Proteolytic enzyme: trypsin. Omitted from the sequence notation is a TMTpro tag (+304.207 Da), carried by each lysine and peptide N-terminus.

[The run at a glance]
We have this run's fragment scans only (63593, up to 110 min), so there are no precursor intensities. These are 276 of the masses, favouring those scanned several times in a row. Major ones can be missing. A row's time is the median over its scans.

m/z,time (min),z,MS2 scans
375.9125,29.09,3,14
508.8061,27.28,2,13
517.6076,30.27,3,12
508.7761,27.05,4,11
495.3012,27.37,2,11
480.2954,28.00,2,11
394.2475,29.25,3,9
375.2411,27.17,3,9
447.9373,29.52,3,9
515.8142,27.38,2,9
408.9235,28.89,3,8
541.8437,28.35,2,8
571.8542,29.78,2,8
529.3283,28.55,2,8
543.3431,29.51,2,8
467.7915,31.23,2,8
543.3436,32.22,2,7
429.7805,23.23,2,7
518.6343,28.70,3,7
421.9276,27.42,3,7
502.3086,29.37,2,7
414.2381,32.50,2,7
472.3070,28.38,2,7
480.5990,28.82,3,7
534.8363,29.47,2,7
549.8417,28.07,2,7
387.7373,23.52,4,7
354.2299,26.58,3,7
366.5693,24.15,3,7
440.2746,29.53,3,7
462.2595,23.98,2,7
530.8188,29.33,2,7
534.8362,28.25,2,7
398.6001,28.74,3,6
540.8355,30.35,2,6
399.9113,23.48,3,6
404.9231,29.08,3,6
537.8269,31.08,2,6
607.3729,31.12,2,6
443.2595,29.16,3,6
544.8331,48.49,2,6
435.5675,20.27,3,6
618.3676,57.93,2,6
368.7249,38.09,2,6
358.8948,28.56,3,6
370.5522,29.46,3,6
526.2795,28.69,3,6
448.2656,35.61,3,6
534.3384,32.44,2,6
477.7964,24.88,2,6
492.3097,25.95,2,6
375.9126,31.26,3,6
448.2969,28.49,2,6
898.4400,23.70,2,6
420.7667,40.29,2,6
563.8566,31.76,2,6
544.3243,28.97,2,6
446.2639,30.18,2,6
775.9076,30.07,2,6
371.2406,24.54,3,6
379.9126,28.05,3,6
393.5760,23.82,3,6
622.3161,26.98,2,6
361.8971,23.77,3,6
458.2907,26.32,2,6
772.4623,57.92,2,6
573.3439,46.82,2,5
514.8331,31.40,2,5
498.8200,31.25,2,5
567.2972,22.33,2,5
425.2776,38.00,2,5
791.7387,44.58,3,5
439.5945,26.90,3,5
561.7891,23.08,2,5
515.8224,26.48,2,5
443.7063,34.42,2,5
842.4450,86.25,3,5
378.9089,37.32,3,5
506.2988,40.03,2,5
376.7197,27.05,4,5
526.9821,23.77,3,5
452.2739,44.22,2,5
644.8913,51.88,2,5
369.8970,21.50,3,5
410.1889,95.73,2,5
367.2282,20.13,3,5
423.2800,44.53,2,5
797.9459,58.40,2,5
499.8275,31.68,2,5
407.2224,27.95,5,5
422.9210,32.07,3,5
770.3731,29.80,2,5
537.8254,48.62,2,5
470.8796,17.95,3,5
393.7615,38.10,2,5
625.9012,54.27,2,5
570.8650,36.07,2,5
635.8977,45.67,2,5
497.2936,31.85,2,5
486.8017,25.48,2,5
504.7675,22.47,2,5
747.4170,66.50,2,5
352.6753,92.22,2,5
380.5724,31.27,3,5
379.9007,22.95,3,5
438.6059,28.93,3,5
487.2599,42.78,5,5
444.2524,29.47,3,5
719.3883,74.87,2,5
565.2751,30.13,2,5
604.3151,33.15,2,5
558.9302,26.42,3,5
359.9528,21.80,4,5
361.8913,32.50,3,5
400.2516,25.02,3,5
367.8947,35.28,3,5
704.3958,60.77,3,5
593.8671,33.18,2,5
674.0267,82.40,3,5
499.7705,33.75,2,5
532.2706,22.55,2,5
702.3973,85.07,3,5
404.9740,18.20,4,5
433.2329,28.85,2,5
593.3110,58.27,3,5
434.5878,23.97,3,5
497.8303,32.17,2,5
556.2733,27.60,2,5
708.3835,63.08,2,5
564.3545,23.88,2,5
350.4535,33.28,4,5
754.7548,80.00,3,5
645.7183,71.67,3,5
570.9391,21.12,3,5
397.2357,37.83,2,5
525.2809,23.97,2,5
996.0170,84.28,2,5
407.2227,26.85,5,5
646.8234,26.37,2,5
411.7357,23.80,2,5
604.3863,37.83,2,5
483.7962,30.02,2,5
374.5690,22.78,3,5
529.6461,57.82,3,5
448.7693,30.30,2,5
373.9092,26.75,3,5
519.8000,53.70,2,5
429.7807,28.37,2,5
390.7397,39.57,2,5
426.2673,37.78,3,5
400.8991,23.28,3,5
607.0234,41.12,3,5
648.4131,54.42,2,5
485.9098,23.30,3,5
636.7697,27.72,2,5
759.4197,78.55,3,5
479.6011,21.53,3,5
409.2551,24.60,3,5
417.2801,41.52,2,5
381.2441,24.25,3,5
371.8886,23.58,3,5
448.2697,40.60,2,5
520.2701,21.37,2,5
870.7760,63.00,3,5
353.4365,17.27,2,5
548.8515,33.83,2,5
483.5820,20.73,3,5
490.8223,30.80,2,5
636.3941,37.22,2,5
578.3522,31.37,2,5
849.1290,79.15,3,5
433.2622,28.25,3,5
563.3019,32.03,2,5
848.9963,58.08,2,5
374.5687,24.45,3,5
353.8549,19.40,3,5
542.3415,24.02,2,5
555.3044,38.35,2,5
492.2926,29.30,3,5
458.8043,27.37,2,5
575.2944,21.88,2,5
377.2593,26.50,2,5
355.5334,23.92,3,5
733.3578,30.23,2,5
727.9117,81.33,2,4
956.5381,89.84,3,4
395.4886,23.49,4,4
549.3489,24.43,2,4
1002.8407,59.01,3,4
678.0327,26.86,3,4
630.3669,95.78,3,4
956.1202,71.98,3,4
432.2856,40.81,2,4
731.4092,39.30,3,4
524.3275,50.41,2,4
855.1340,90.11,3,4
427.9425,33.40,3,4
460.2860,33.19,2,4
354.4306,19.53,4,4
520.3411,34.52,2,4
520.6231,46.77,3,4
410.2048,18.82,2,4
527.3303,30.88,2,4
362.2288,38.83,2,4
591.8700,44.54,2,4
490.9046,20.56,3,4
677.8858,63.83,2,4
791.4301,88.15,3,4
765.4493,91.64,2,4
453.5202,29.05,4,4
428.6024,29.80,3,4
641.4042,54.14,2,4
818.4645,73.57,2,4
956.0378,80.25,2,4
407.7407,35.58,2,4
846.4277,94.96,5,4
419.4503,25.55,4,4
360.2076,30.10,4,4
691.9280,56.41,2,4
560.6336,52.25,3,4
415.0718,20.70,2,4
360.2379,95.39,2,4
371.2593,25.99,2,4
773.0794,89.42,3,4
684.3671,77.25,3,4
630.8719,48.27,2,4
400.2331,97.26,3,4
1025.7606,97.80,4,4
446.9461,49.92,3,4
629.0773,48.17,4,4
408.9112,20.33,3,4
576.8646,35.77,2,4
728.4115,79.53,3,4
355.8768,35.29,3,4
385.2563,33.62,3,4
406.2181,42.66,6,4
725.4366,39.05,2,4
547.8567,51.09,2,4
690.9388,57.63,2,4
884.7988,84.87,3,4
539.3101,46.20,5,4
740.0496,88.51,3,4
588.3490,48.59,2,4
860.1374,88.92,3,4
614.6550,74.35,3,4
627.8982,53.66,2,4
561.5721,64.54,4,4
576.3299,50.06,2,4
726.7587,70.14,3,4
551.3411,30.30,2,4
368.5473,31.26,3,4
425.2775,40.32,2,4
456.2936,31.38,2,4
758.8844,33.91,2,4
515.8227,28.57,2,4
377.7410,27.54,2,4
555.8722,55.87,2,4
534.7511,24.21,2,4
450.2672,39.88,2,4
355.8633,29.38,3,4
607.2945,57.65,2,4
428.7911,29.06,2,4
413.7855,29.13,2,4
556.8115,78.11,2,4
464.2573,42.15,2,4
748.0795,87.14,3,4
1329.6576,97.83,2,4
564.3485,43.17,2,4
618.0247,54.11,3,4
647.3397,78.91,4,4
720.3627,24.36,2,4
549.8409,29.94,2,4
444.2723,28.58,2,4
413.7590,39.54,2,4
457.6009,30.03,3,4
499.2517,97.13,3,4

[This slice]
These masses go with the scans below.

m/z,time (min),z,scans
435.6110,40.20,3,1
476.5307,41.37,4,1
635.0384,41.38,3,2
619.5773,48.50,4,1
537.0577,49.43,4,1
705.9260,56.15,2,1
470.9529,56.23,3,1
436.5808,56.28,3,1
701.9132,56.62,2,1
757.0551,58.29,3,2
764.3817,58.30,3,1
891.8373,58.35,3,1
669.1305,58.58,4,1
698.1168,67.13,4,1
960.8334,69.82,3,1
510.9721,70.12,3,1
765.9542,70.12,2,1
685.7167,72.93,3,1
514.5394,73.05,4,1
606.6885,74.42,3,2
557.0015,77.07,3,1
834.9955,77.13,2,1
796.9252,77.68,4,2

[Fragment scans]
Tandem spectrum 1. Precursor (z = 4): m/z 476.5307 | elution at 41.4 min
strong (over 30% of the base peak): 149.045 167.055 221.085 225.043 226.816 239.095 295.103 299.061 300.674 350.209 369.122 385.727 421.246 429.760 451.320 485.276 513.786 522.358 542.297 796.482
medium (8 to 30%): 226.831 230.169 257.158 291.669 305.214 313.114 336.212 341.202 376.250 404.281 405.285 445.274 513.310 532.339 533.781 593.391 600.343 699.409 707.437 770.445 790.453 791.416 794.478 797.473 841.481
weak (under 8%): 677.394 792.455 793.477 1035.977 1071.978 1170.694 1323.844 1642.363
Candidates:
* AHSVAAQGGINAAK - high
Peak labels:
- 451.32: y1
- 542.30: b9 2+
- 385.73: b5 2+
- 522.36: y2
- 513.79: b8 2+
- 421.25: b6 2+
- 300.67: b3 2+
- 350.21: b4 2+
- 485.28: b7 2+
- 593.39: y3
- 257.16: b2 2+
- 305.21: whole tag
- 341.20: b4-H2O 2+
- 376.25: b1
- 841.48: b6
- 291.67: b3-H2O 2+
- 770.45: b5
- 699.41: b4
- 533.78: b9-NH3 2+
- 600.34: b3
- 513.31: b2
- 707.44: y4

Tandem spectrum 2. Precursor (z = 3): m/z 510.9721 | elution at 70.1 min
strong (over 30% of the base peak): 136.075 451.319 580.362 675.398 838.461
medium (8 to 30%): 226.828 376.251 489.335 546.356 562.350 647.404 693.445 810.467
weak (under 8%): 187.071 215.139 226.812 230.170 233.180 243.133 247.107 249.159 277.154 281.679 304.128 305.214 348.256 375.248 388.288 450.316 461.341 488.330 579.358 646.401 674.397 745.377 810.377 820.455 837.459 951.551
Candidates:
* ALGEYLEK - high
Peak labels:
- 675.40: b4
- 580.36: y2
- 136.08: imm Y
- 451.32: y1
- 838.46: b5
- 546.36: b3
- 376.25: b1
- 489.34: b2
- 647.40: a4
- 562.35: y2-H2O
- 810.47: a5
- 693.45: y3
- 305.21: whole tag
- 281.68: y2-H2O 2+
- 249.16: YL-CO internal
- 348.26: a1
- 187.07: GE internal
- 215.14: LE-CO internal
- 243.13: LE internal
- 277.15: YL internal
- 951.55: b6
- 461.34: a2
- 820.46: b5-H2O

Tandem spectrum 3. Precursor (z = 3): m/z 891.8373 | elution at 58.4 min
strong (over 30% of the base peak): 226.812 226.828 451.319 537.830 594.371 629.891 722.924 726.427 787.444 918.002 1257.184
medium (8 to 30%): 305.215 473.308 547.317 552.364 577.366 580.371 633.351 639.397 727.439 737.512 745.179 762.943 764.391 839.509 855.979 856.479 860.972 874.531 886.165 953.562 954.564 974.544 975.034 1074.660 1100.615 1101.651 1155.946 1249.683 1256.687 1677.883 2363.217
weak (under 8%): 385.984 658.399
Candidates:
* KAHEIAGEEFNLSSTK - high
Peak labels:
- 537.83: b4 2+
- 726.43: y4
- 918.00: b11 2+
- 722.92: b8 2+
- 594.37: b5 2+
- 629.89: b6 2+
- 451.32: y1
- 787.44: b9 2+
- 639.40: y3
- 473.31: b3 2+
- 886.17: precursor-NH3 3+
- 839.51: y5
- 552.36: y2
- 1100.62: y7
- 860.97: b10 2+
- 737.51: b1
- 974.54: b12 2+
- 1074.66: b4
- 954.56: y6 isotope
- 305.22: whole tag
- 953.56: y6
- 658.40: b7 2+

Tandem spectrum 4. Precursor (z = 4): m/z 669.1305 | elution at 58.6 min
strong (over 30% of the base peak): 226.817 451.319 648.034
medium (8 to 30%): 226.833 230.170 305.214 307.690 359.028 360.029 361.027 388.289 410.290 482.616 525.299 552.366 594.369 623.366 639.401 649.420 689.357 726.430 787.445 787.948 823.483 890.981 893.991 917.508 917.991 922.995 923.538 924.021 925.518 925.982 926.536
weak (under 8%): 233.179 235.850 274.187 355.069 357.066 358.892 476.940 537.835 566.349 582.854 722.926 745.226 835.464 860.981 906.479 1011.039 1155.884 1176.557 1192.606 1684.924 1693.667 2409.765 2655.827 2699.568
The same neutral mass as scan 3, in a different charge state and at about the same time. Recurring here: scan 3's b8 2+, b9 2+, b10 2+, b11 2+, y1, y2, y3 and y4.
Candidates:
* KAHEIAGEEFNLSSTK - high
Peak labels:
- 451.32: y1
- 305.21: whole tag
- 787.95: b9 2+ isotope
- 726.43: y4
- 552.37: y2
- 525.30: b9 3+
- 787.45: b9 2+
- 594.37: b5 2+
- 917.99: b11 2+
- 639.40: y3
- 722.93: b8 2+
- 537.84: b4 2+
- 860.98: b10 2+
- 358.89: b4 3+

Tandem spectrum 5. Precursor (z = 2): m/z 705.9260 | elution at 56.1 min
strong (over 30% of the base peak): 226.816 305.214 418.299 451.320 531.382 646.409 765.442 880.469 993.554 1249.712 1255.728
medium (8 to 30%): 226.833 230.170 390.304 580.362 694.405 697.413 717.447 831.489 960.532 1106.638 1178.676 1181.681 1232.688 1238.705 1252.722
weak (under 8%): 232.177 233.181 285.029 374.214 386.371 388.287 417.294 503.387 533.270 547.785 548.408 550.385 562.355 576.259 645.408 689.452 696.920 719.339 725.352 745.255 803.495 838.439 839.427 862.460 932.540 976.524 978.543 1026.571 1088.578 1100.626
Candidates:
* LIDANEK - high
Peak labels:
- 418.30: b1
- 646.41: b3
- 765.44: y4
- 451.32: y1
- 880.47: y5
- 993.55: y6
- 531.38: b2
- 305.21: whole tag
- 390.30: a1
- 694.41: y3
- 831.49: b5
- 717.45: b4
- 960.53: b6
- 580.36: y2
- 697.41: precursor-NH3 2+
- 932.54: a6
- 503.39: a2
- 696.92: precursor-H2O 2+
- 562.36: y2-H2O
- 803.50: a5
- 976.52: y6-NH3
- 689.45: a4
- 862.46: y5-H2O

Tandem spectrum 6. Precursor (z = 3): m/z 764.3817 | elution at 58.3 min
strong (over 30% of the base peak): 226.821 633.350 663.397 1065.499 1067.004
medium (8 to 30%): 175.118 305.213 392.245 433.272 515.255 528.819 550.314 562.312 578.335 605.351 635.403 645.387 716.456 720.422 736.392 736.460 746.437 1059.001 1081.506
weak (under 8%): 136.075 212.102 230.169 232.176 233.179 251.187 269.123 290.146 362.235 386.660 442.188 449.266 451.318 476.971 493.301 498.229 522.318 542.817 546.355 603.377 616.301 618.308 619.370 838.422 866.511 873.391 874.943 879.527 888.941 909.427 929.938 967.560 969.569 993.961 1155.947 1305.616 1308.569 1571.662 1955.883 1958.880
Candidates: unidentified

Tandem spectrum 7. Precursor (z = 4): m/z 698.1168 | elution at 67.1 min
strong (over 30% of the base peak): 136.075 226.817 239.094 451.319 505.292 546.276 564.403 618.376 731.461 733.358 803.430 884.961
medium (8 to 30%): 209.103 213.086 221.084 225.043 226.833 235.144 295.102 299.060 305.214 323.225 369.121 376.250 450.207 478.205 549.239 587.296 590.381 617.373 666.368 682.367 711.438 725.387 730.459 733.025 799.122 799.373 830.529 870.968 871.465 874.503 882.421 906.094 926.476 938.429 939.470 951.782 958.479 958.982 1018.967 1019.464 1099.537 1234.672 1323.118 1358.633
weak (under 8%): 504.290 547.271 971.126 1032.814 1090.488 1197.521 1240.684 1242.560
Candidates:
* TGEQFERPVTVGYM(+15.99)YM(+15.99)LK - fairly high
Peak labels:
- 136.08: imm Y
- 451.32: y1
- 884.96: b13 2+
- 803.43: b12 2+
- 564.40: y2
- 958.98: b14 2+ isotope
- 725.39: b10 2+
- 958.48: b14 2+
- 711.44: y3
- 305.21: whole tag
- 874.50: y4

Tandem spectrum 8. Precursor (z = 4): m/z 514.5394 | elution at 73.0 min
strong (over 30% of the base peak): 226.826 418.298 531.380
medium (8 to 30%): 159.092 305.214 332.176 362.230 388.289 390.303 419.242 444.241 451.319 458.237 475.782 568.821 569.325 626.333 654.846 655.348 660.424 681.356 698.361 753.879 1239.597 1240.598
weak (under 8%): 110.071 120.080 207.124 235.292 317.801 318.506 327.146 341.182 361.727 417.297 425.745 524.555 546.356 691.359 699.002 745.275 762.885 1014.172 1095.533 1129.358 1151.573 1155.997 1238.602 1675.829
Candidates:
* LIESGDWLDRDK - high
Peak labels:
- 418.30: b1
- 531.38: b2
- 305.21: whole tag
- 569.33: y6 2+ isotope
- 698.36: y9 2+
- 568.82: y6 2+
- 475.78: y5 2+
- 655.35: y8 2+ isotope
- 390.30: a1
- 660.42: b3
- 654.85: y8 2+
- 419.24: y4 2+
- 451.32: y1
- 753.88: y10-H2O 2+
- 159.09: imm W
- 626.33: y7 2+
- 762.89: y10 2+
- 361.73: y3 2+

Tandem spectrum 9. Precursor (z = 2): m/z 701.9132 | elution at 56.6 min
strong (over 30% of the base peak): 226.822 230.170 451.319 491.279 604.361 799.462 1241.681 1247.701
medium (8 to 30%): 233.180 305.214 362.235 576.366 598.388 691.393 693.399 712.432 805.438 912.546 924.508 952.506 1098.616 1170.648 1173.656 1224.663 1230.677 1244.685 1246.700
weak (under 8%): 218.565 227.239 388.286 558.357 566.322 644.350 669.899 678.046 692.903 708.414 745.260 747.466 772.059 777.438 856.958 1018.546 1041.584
Candidates:
* GEISNFK - medium
* GELSNFK - very low
The sequence fits with Ile and with Leu.
Peak labels for the leading candidate:
- 799.46: y4
- 491.28: b2
- 451.32: y1
- 604.36: b3
- 805.44: b5
- 952.51: b6
- 598.39: y2
- 712.43: y3
- 691.39: b4
- 912.55: y5
- 305.21: whole tag
- 576.37: a3
- 924.51: a6
- 362.24: b1
- 693.40: precursor-NH3 2+
- 692.90: precursor-H2O 2+
- 1041.58: y6
- 777.44: a5

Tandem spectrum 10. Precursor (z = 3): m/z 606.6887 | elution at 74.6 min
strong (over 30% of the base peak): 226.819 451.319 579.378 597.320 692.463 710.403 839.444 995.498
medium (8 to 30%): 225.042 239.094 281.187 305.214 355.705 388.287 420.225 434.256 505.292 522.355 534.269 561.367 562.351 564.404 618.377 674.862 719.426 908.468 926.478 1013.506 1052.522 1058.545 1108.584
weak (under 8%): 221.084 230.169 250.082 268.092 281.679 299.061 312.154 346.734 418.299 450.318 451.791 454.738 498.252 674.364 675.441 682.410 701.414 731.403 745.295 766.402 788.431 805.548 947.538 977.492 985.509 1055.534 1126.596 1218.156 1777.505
Candidates:
* EYLESSLLQK - high
Peak labels:
- 451.32: y1
- 597.32: b2
- 710.40: b3
- 579.38: y2
- 995.50: b6-H2O
- 692.46: y3
- 839.44: b4
- 562.35: y2-NH3
- 1013.51: b6
- 434.26: b1
- 305.21: whole tag
- 908.47: b5-H2O
- 926.48: b5
- 1108.58: b7-H2O
- 561.37: y2-H2O
- 281.68: y2-NH3 2+
- 682.41: a3
- 675.44: y3-NH3
- 1126.60: b7
- 805.55: y4
- 985.51: a6
- 346.73: y3 2+

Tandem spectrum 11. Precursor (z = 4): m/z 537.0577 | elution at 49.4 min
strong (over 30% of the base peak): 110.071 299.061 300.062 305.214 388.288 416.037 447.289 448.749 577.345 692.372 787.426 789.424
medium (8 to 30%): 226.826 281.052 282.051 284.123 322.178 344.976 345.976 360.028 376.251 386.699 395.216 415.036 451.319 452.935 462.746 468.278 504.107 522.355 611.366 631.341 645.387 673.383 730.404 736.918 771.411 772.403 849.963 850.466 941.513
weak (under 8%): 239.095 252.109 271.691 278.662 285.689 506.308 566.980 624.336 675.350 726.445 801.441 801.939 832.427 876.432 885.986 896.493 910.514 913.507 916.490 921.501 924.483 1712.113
Candidates:
* AAPEGGHKPN(+0.98)ALFAR - high
Peak labels:
- 789.42: y7
- 577.35: y5
- 447.29: b2
- 787.43: b6
- 305.21: whole tag
- 110.07: imm H
- 692.37: y6
- 376.25: b1
- 462.75: b7 2+
- 730.40: b5
- 673.38: b4
- 611.37: y8 2+
- 452.94: b8 3+
- 395.22: y7 2+
- 850.47: y13 2+ isotope
- 772.40: y7-NH3
- 736.92: y11 2+
- 386.70: y7-NH3 2+
- 849.96: y13 2+
- 645.39: a4
- 284.12: PEG internal
- 506.31: y4
- 675.35: y6-NH3
- 801.94: y12 2+ isotope
- 566.98: y13 3+
- 252.11: GGH internal
- 801.44: y12 2+
- 896.49: a7
- 924.48: b7

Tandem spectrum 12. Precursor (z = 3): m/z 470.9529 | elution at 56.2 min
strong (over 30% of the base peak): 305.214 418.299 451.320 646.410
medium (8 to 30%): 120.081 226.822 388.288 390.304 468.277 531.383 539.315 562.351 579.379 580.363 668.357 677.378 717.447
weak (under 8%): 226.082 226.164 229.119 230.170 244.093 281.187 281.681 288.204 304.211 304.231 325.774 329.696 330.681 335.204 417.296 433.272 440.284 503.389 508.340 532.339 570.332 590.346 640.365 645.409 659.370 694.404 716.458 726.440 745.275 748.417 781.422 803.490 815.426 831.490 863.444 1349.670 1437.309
The same neutral mass as scan 5, at another charge and at about the same time. The peaks in common include scan 5's b1, b2, b3, b4, b5, y1, y2 and y3.
Candidates:
* LIDANEK - high
Peak labels:
- 418.30: b1
- 646.41: b3
- 451.32: y1
- 305.21: whole tag
- 531.38: b2
- 562.35: y2-H2O
- 580.36: y2
- 717.45: b4
- 390.30: a1
- 677.38: y3-NH3
- 831.49: b5
- 694.40: y3
- 748.42: y4-NH3
- 503.39: a2
- 281.68: y2-H2O 2+
- 229.12: ID internal
- 863.44: y5-NH3
- 244.09: NE internal
- 226.16: y1 2+
- 803.49: a5
- 226.08: NE-H2O internal

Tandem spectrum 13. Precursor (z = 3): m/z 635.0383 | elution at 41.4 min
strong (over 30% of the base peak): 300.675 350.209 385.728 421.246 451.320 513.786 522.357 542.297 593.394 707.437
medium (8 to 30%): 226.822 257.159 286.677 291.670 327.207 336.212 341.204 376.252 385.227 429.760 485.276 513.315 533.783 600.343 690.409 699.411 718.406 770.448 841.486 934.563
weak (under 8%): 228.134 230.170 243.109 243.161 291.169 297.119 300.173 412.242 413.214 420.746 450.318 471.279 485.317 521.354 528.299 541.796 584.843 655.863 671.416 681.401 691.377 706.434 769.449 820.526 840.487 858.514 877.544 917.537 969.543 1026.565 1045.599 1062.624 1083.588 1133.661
Same neutral mass as scan 1, at another charge and at about the same time. The peaks in common include scan 1's b6 2+, b7 2+, b8 2+, b9 2+, y1, y2, y3 and y4.
Candidates:
* AHSVAAQGGINAAK - high
Peak labels:
- 385.73: b5 2+
- 522.36: y2
- 707.44: y4
- 300.68: b3 2+
- 451.32: y1
- 542.30: b9 2+
- 350.21: b4 2+
- 421.25: b6 2+
- 513.79: b8 2+
- 593.39: y3
- 770.45: b5
- 341.20: b4-H2O 2+
- 485.28: b7 2+
- 699.41: b4
- 600.34: b3
- 291.67: b3-H2O 2+
- 841.49: b6
- 257.16: b2 2+
- 934.56: y7
- 513.32: b2
- 376.25: b1
- 533.78: b9-NH3 2+
- 690.41: y4-NH3
- 681.40: b4-H2O
- 1083.59: b9
- 877.54: y6
- 671.42: a4
- 820.53: y5
- 969.54: b7
- 917.54: y7-NH3
- 655.86: b11 2+
- 691.38: b12 2+
- 243.11: QGG internal
- 412.24: b6-H2O 2+
- 1045.60: y8-NH3
- 485.32: a2
- 228.13: IN internal
- 1026.57: b8
- 1133.66: y9
- 1062.62: y8

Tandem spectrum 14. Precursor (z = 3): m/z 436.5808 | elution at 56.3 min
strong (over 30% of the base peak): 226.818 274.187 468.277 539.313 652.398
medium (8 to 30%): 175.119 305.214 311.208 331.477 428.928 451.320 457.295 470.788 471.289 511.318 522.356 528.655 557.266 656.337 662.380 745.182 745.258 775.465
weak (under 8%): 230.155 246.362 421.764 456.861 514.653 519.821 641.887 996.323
Candidates: no confident match

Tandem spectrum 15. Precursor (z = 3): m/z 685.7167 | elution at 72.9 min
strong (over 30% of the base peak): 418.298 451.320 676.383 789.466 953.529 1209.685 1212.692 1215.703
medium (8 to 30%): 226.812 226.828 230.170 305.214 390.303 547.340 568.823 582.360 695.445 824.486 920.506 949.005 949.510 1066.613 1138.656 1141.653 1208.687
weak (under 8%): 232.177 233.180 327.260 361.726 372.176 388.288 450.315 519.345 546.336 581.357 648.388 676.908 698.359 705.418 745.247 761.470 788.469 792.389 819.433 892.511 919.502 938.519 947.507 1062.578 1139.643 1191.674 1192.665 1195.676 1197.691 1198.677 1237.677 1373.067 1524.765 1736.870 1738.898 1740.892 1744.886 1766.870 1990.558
The same neutral mass as scan 8, in a different charge state and at about the same time. Recurring here: scan 8's b1, y1, y3 2+, y6 2+ and y9 2+.
Candidates:
* LIESGDWLDRDK - high
Peak labels:
- 451.32: y1
- 418.30: b1
- 305.21: whole tag
- 390.30: a1
- 568.82: y6 2+
- 919.50: b6
- 361.73: y3 2+
- 819.43: y11 2+
- 698.36: y9 2+
- 1524.77: y10
- 705.42: y3-NH3

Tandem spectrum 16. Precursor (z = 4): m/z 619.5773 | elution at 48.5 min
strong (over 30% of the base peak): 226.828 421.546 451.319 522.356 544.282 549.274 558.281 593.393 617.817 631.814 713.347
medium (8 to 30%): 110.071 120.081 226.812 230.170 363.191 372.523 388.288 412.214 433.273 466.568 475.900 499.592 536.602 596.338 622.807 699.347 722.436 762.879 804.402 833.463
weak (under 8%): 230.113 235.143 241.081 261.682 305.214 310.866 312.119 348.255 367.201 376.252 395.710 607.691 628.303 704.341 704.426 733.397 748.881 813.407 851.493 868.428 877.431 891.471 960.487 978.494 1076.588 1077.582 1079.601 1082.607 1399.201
Candidates:
* YGAHGTSHFYVTQEAAK - high
Peak labels:
- 558.28: b8 2+
- 451.32: y1
- 522.36: y2
- 713.35: b10 2+
- 631.81: b9 2+
- 593.39: y3
- 549.27: b8-H2O 2+
- 421.55: b9 3+
- 722.44: y4
- 475.90: b10 3+
- 762.88: b11 2+
- 596.34: b3
- 804.40: b12-H2O 2+
- 120.08: imm F
- 372.52: b8 3+
- 110.07: imm H
- 622.81: b9-H2O 2+
- 833.46: y5-NH3
- 230.11: TQ internal
- 367.20: b4 2+
- 628.30: b14 3+
- 395.71: b5 2+
- 891.47: b6
- 960.49: b7-H2O
- 704.43: y4-H2O
- 704.34: b10-H2O 2+
- 978.49: b7
- 305.21: whole tag
- 877.43: b13 2+
- 813.41: b12 2+
- 261.68: y2 2+
- 733.40: b4
- 868.43: b13-H2O 2+

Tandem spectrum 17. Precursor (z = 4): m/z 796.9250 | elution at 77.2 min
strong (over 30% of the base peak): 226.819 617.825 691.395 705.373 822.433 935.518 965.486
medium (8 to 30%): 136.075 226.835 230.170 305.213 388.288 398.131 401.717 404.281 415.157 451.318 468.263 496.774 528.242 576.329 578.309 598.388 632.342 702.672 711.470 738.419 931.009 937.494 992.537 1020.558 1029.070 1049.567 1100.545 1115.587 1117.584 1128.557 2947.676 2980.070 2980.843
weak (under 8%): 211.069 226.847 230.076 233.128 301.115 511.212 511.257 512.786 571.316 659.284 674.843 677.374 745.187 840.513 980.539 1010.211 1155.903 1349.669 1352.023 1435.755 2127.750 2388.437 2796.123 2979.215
Candidates:
* VGDEPYYPVNDNKNMELFK - high
Peak labels:
- 705.37: b4
- 965.49: b6
- 136.08: imm Y
- 451.32: y1
- 576.33: b3
- 598.39: y2
- 931.01: y10 2+
- 937.49: a6
- 1029.07: y12 2+
- 711.47: y3
- 404.28: b1
- 1020.56: y12-NH3 2+
- 1128.56: b7
- 305.21: whole tag
- 840.51: y4
- 980.54: y11 2+
- 677.37: a4

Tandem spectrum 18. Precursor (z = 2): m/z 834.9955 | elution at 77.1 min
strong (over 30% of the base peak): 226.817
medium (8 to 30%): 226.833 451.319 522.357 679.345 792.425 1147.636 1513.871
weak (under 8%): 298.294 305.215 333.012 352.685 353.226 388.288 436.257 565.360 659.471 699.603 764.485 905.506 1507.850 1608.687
Candidates:
* MNEIILEAK - high
Peak labels:
- 451.32: y1
- 679.35: b3
- 522.36: y2
- 792.43: b4
- 1147.64: b7
- 764.49: y4
- 905.51: b5
- 436.26: b1
- 305.22: whole tag

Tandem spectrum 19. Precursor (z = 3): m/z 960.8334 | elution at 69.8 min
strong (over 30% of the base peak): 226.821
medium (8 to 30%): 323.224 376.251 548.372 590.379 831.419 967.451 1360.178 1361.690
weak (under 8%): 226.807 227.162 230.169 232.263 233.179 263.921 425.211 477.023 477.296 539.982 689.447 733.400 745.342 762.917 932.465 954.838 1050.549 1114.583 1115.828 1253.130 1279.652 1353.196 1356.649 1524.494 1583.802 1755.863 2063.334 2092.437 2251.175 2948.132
Candidates: not identified

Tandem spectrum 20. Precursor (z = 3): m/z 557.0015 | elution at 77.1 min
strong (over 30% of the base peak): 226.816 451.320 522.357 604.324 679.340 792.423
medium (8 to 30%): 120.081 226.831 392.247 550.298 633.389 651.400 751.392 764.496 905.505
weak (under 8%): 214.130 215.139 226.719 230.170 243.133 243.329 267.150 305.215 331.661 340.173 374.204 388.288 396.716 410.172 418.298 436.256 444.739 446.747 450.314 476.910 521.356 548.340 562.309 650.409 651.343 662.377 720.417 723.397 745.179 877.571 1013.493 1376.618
Same neutral mass as scan 18, at another charge and at about the same time. The peaks in common include that scan's b1, b3, b4, b5, y1 and y2.
Candidates:
* MNEIILEAK - high
Peak labels:
- 679.34: b3
- 792.42: b4
- 522.36: y2
- 451.32: y1
- 651.40: y3
- 905.51: b5
- 550.30: b2
- 633.39: y3-H2O
- 651.34: a3
- 436.26: b1
- 305.22: whole tag
- 243.13: EI internal
- 215.14: EI-CO internal
- 877.57: y5

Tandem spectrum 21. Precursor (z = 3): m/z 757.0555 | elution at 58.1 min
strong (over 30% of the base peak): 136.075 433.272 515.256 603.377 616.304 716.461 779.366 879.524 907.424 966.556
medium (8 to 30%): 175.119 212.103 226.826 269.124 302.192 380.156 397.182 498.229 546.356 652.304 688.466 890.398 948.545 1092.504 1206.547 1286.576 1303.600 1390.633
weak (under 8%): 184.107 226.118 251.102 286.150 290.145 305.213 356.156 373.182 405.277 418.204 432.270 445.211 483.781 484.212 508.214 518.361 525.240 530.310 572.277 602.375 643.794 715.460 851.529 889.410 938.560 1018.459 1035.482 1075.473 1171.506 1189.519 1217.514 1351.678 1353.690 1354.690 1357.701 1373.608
Candidates:
* QIGIYSPNGQQYTPQDR - high
Peak labels:
- 716.46: b4
- 603.38: b3
- 515.26: y4
- 779.37: y6
- 966.56: b6
- 433.27: b1
- 879.52: b5
- 616.30: y5
- 907.42: y7
- 136.08: imm Y
- 1303.60: y11
- 688.47: a4
- 1092.50: y9
- 546.36: b2
- 175.12: y1
- 1206.55: y10
- 397.18: PNGQ internal
- 269.12: PNG internal
- 212.10: PN internal
- 498.23: y4-NH3
- 948.55: b6-H2O
- 652.30: y11 2+
- 890.40: y7-NH3
- 1286.58: y11-NH3
- 1390.63: y12
- 851.53: a5
- 938.56: a6
- 643.79: y11-NH3 2+
- 1035.48: y8
- 1189.52: y10-NH3
- 405.28: a1
- 525.24: PNGQQ internal
- 889.41: y7-H2O
- 518.36: a2
- 226.12: PQ internal
- 290.15: y2
- 1018.46: y8-NH3
- 356.16: SPNG internal
- 445.21: y7-H2O 2+
- 305.21: whole tag
- 184.11: PN-CO internal
- 251.10: YS internal
- 1075.47: y9-NH3
- 418.20: y3
- 1373.61: y12-NH3

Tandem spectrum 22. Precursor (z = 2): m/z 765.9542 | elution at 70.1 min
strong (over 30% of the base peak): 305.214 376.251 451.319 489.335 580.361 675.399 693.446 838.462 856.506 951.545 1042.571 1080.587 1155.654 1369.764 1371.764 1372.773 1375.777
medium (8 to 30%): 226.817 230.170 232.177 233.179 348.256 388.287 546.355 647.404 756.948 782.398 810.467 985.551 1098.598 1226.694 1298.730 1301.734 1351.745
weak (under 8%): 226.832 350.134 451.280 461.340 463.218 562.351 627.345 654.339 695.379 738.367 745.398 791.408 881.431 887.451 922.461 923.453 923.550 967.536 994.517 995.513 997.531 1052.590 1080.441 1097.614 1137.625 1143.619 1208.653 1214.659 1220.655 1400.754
Same neutral mass as scan 2, at another charge and at about the same time. Shared peaks include scan 2's b2, b3, b4, b5, b6, y1, y2 and y3.
Candidates:
* ALGEYLEK - high
Peak labels:
- 376.25: b1
- 451.32: y1
- 675.40: b4
- 838.46: b5
- 1080.59: b7
- 951.55: b6
- 489.34: b2
- 1042.57: y6
- 580.36: y2
- 1155.65: y7
- 693.45: y3
- 305.21: whole tag
- 856.51: y4
- 348.26: a1
- 546.36: b3
- 810.47: a5
- 756.95: precursor-H2O 2+
- 985.55: y5
- 647.40: a4
- 461.34: a2
- 562.35: y2-H2O
- 923.55: a6
- 1052.59: a7
- 350.13: GEY internal
- 967.54: y5-H2O
- 463.22: LGEY internal

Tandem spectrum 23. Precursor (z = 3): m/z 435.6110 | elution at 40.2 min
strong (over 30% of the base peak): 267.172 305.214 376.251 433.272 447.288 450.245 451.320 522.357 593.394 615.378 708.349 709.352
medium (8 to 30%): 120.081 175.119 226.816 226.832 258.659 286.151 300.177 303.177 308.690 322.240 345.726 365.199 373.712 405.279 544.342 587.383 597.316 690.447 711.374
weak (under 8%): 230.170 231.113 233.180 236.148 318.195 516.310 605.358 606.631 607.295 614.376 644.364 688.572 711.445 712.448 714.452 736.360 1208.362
Candidates: no reliable match

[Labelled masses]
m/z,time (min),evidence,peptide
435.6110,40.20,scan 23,unknown
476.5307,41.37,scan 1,AHSVAAQGGINAAK
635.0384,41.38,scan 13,AHSVAAQGGINAAK
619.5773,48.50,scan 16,YGAHGTSHFYVTQEAAK
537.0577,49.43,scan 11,AAPEGGHKPN(+0.98)ALFAR
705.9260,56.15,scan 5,LIDANEK
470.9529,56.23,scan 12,LIDANEK
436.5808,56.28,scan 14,unknown
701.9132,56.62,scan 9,GEISNFK (I or L uncertain)
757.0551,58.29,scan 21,QIGIYSPNGQQYTPQDR
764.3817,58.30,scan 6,unknown
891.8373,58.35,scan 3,KAHEIAGEEFNLSSTK
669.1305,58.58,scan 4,KAHEIAGEEFNLSSTK
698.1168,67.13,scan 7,TGEQFERPVTVGYM(+15.99)YM(+15.99)LK
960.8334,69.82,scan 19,unknown
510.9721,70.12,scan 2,ALGEYLEK
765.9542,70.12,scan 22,ALGEYLEK
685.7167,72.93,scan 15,LIESGDWLDRDK
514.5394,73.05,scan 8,LIESGDWLDRDK
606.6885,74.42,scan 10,EYLESSLLQK
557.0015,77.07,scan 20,MNEIILEAK
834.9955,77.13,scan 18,MNEIILEAK
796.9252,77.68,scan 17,VGDEPYYPVNDNKNMELFK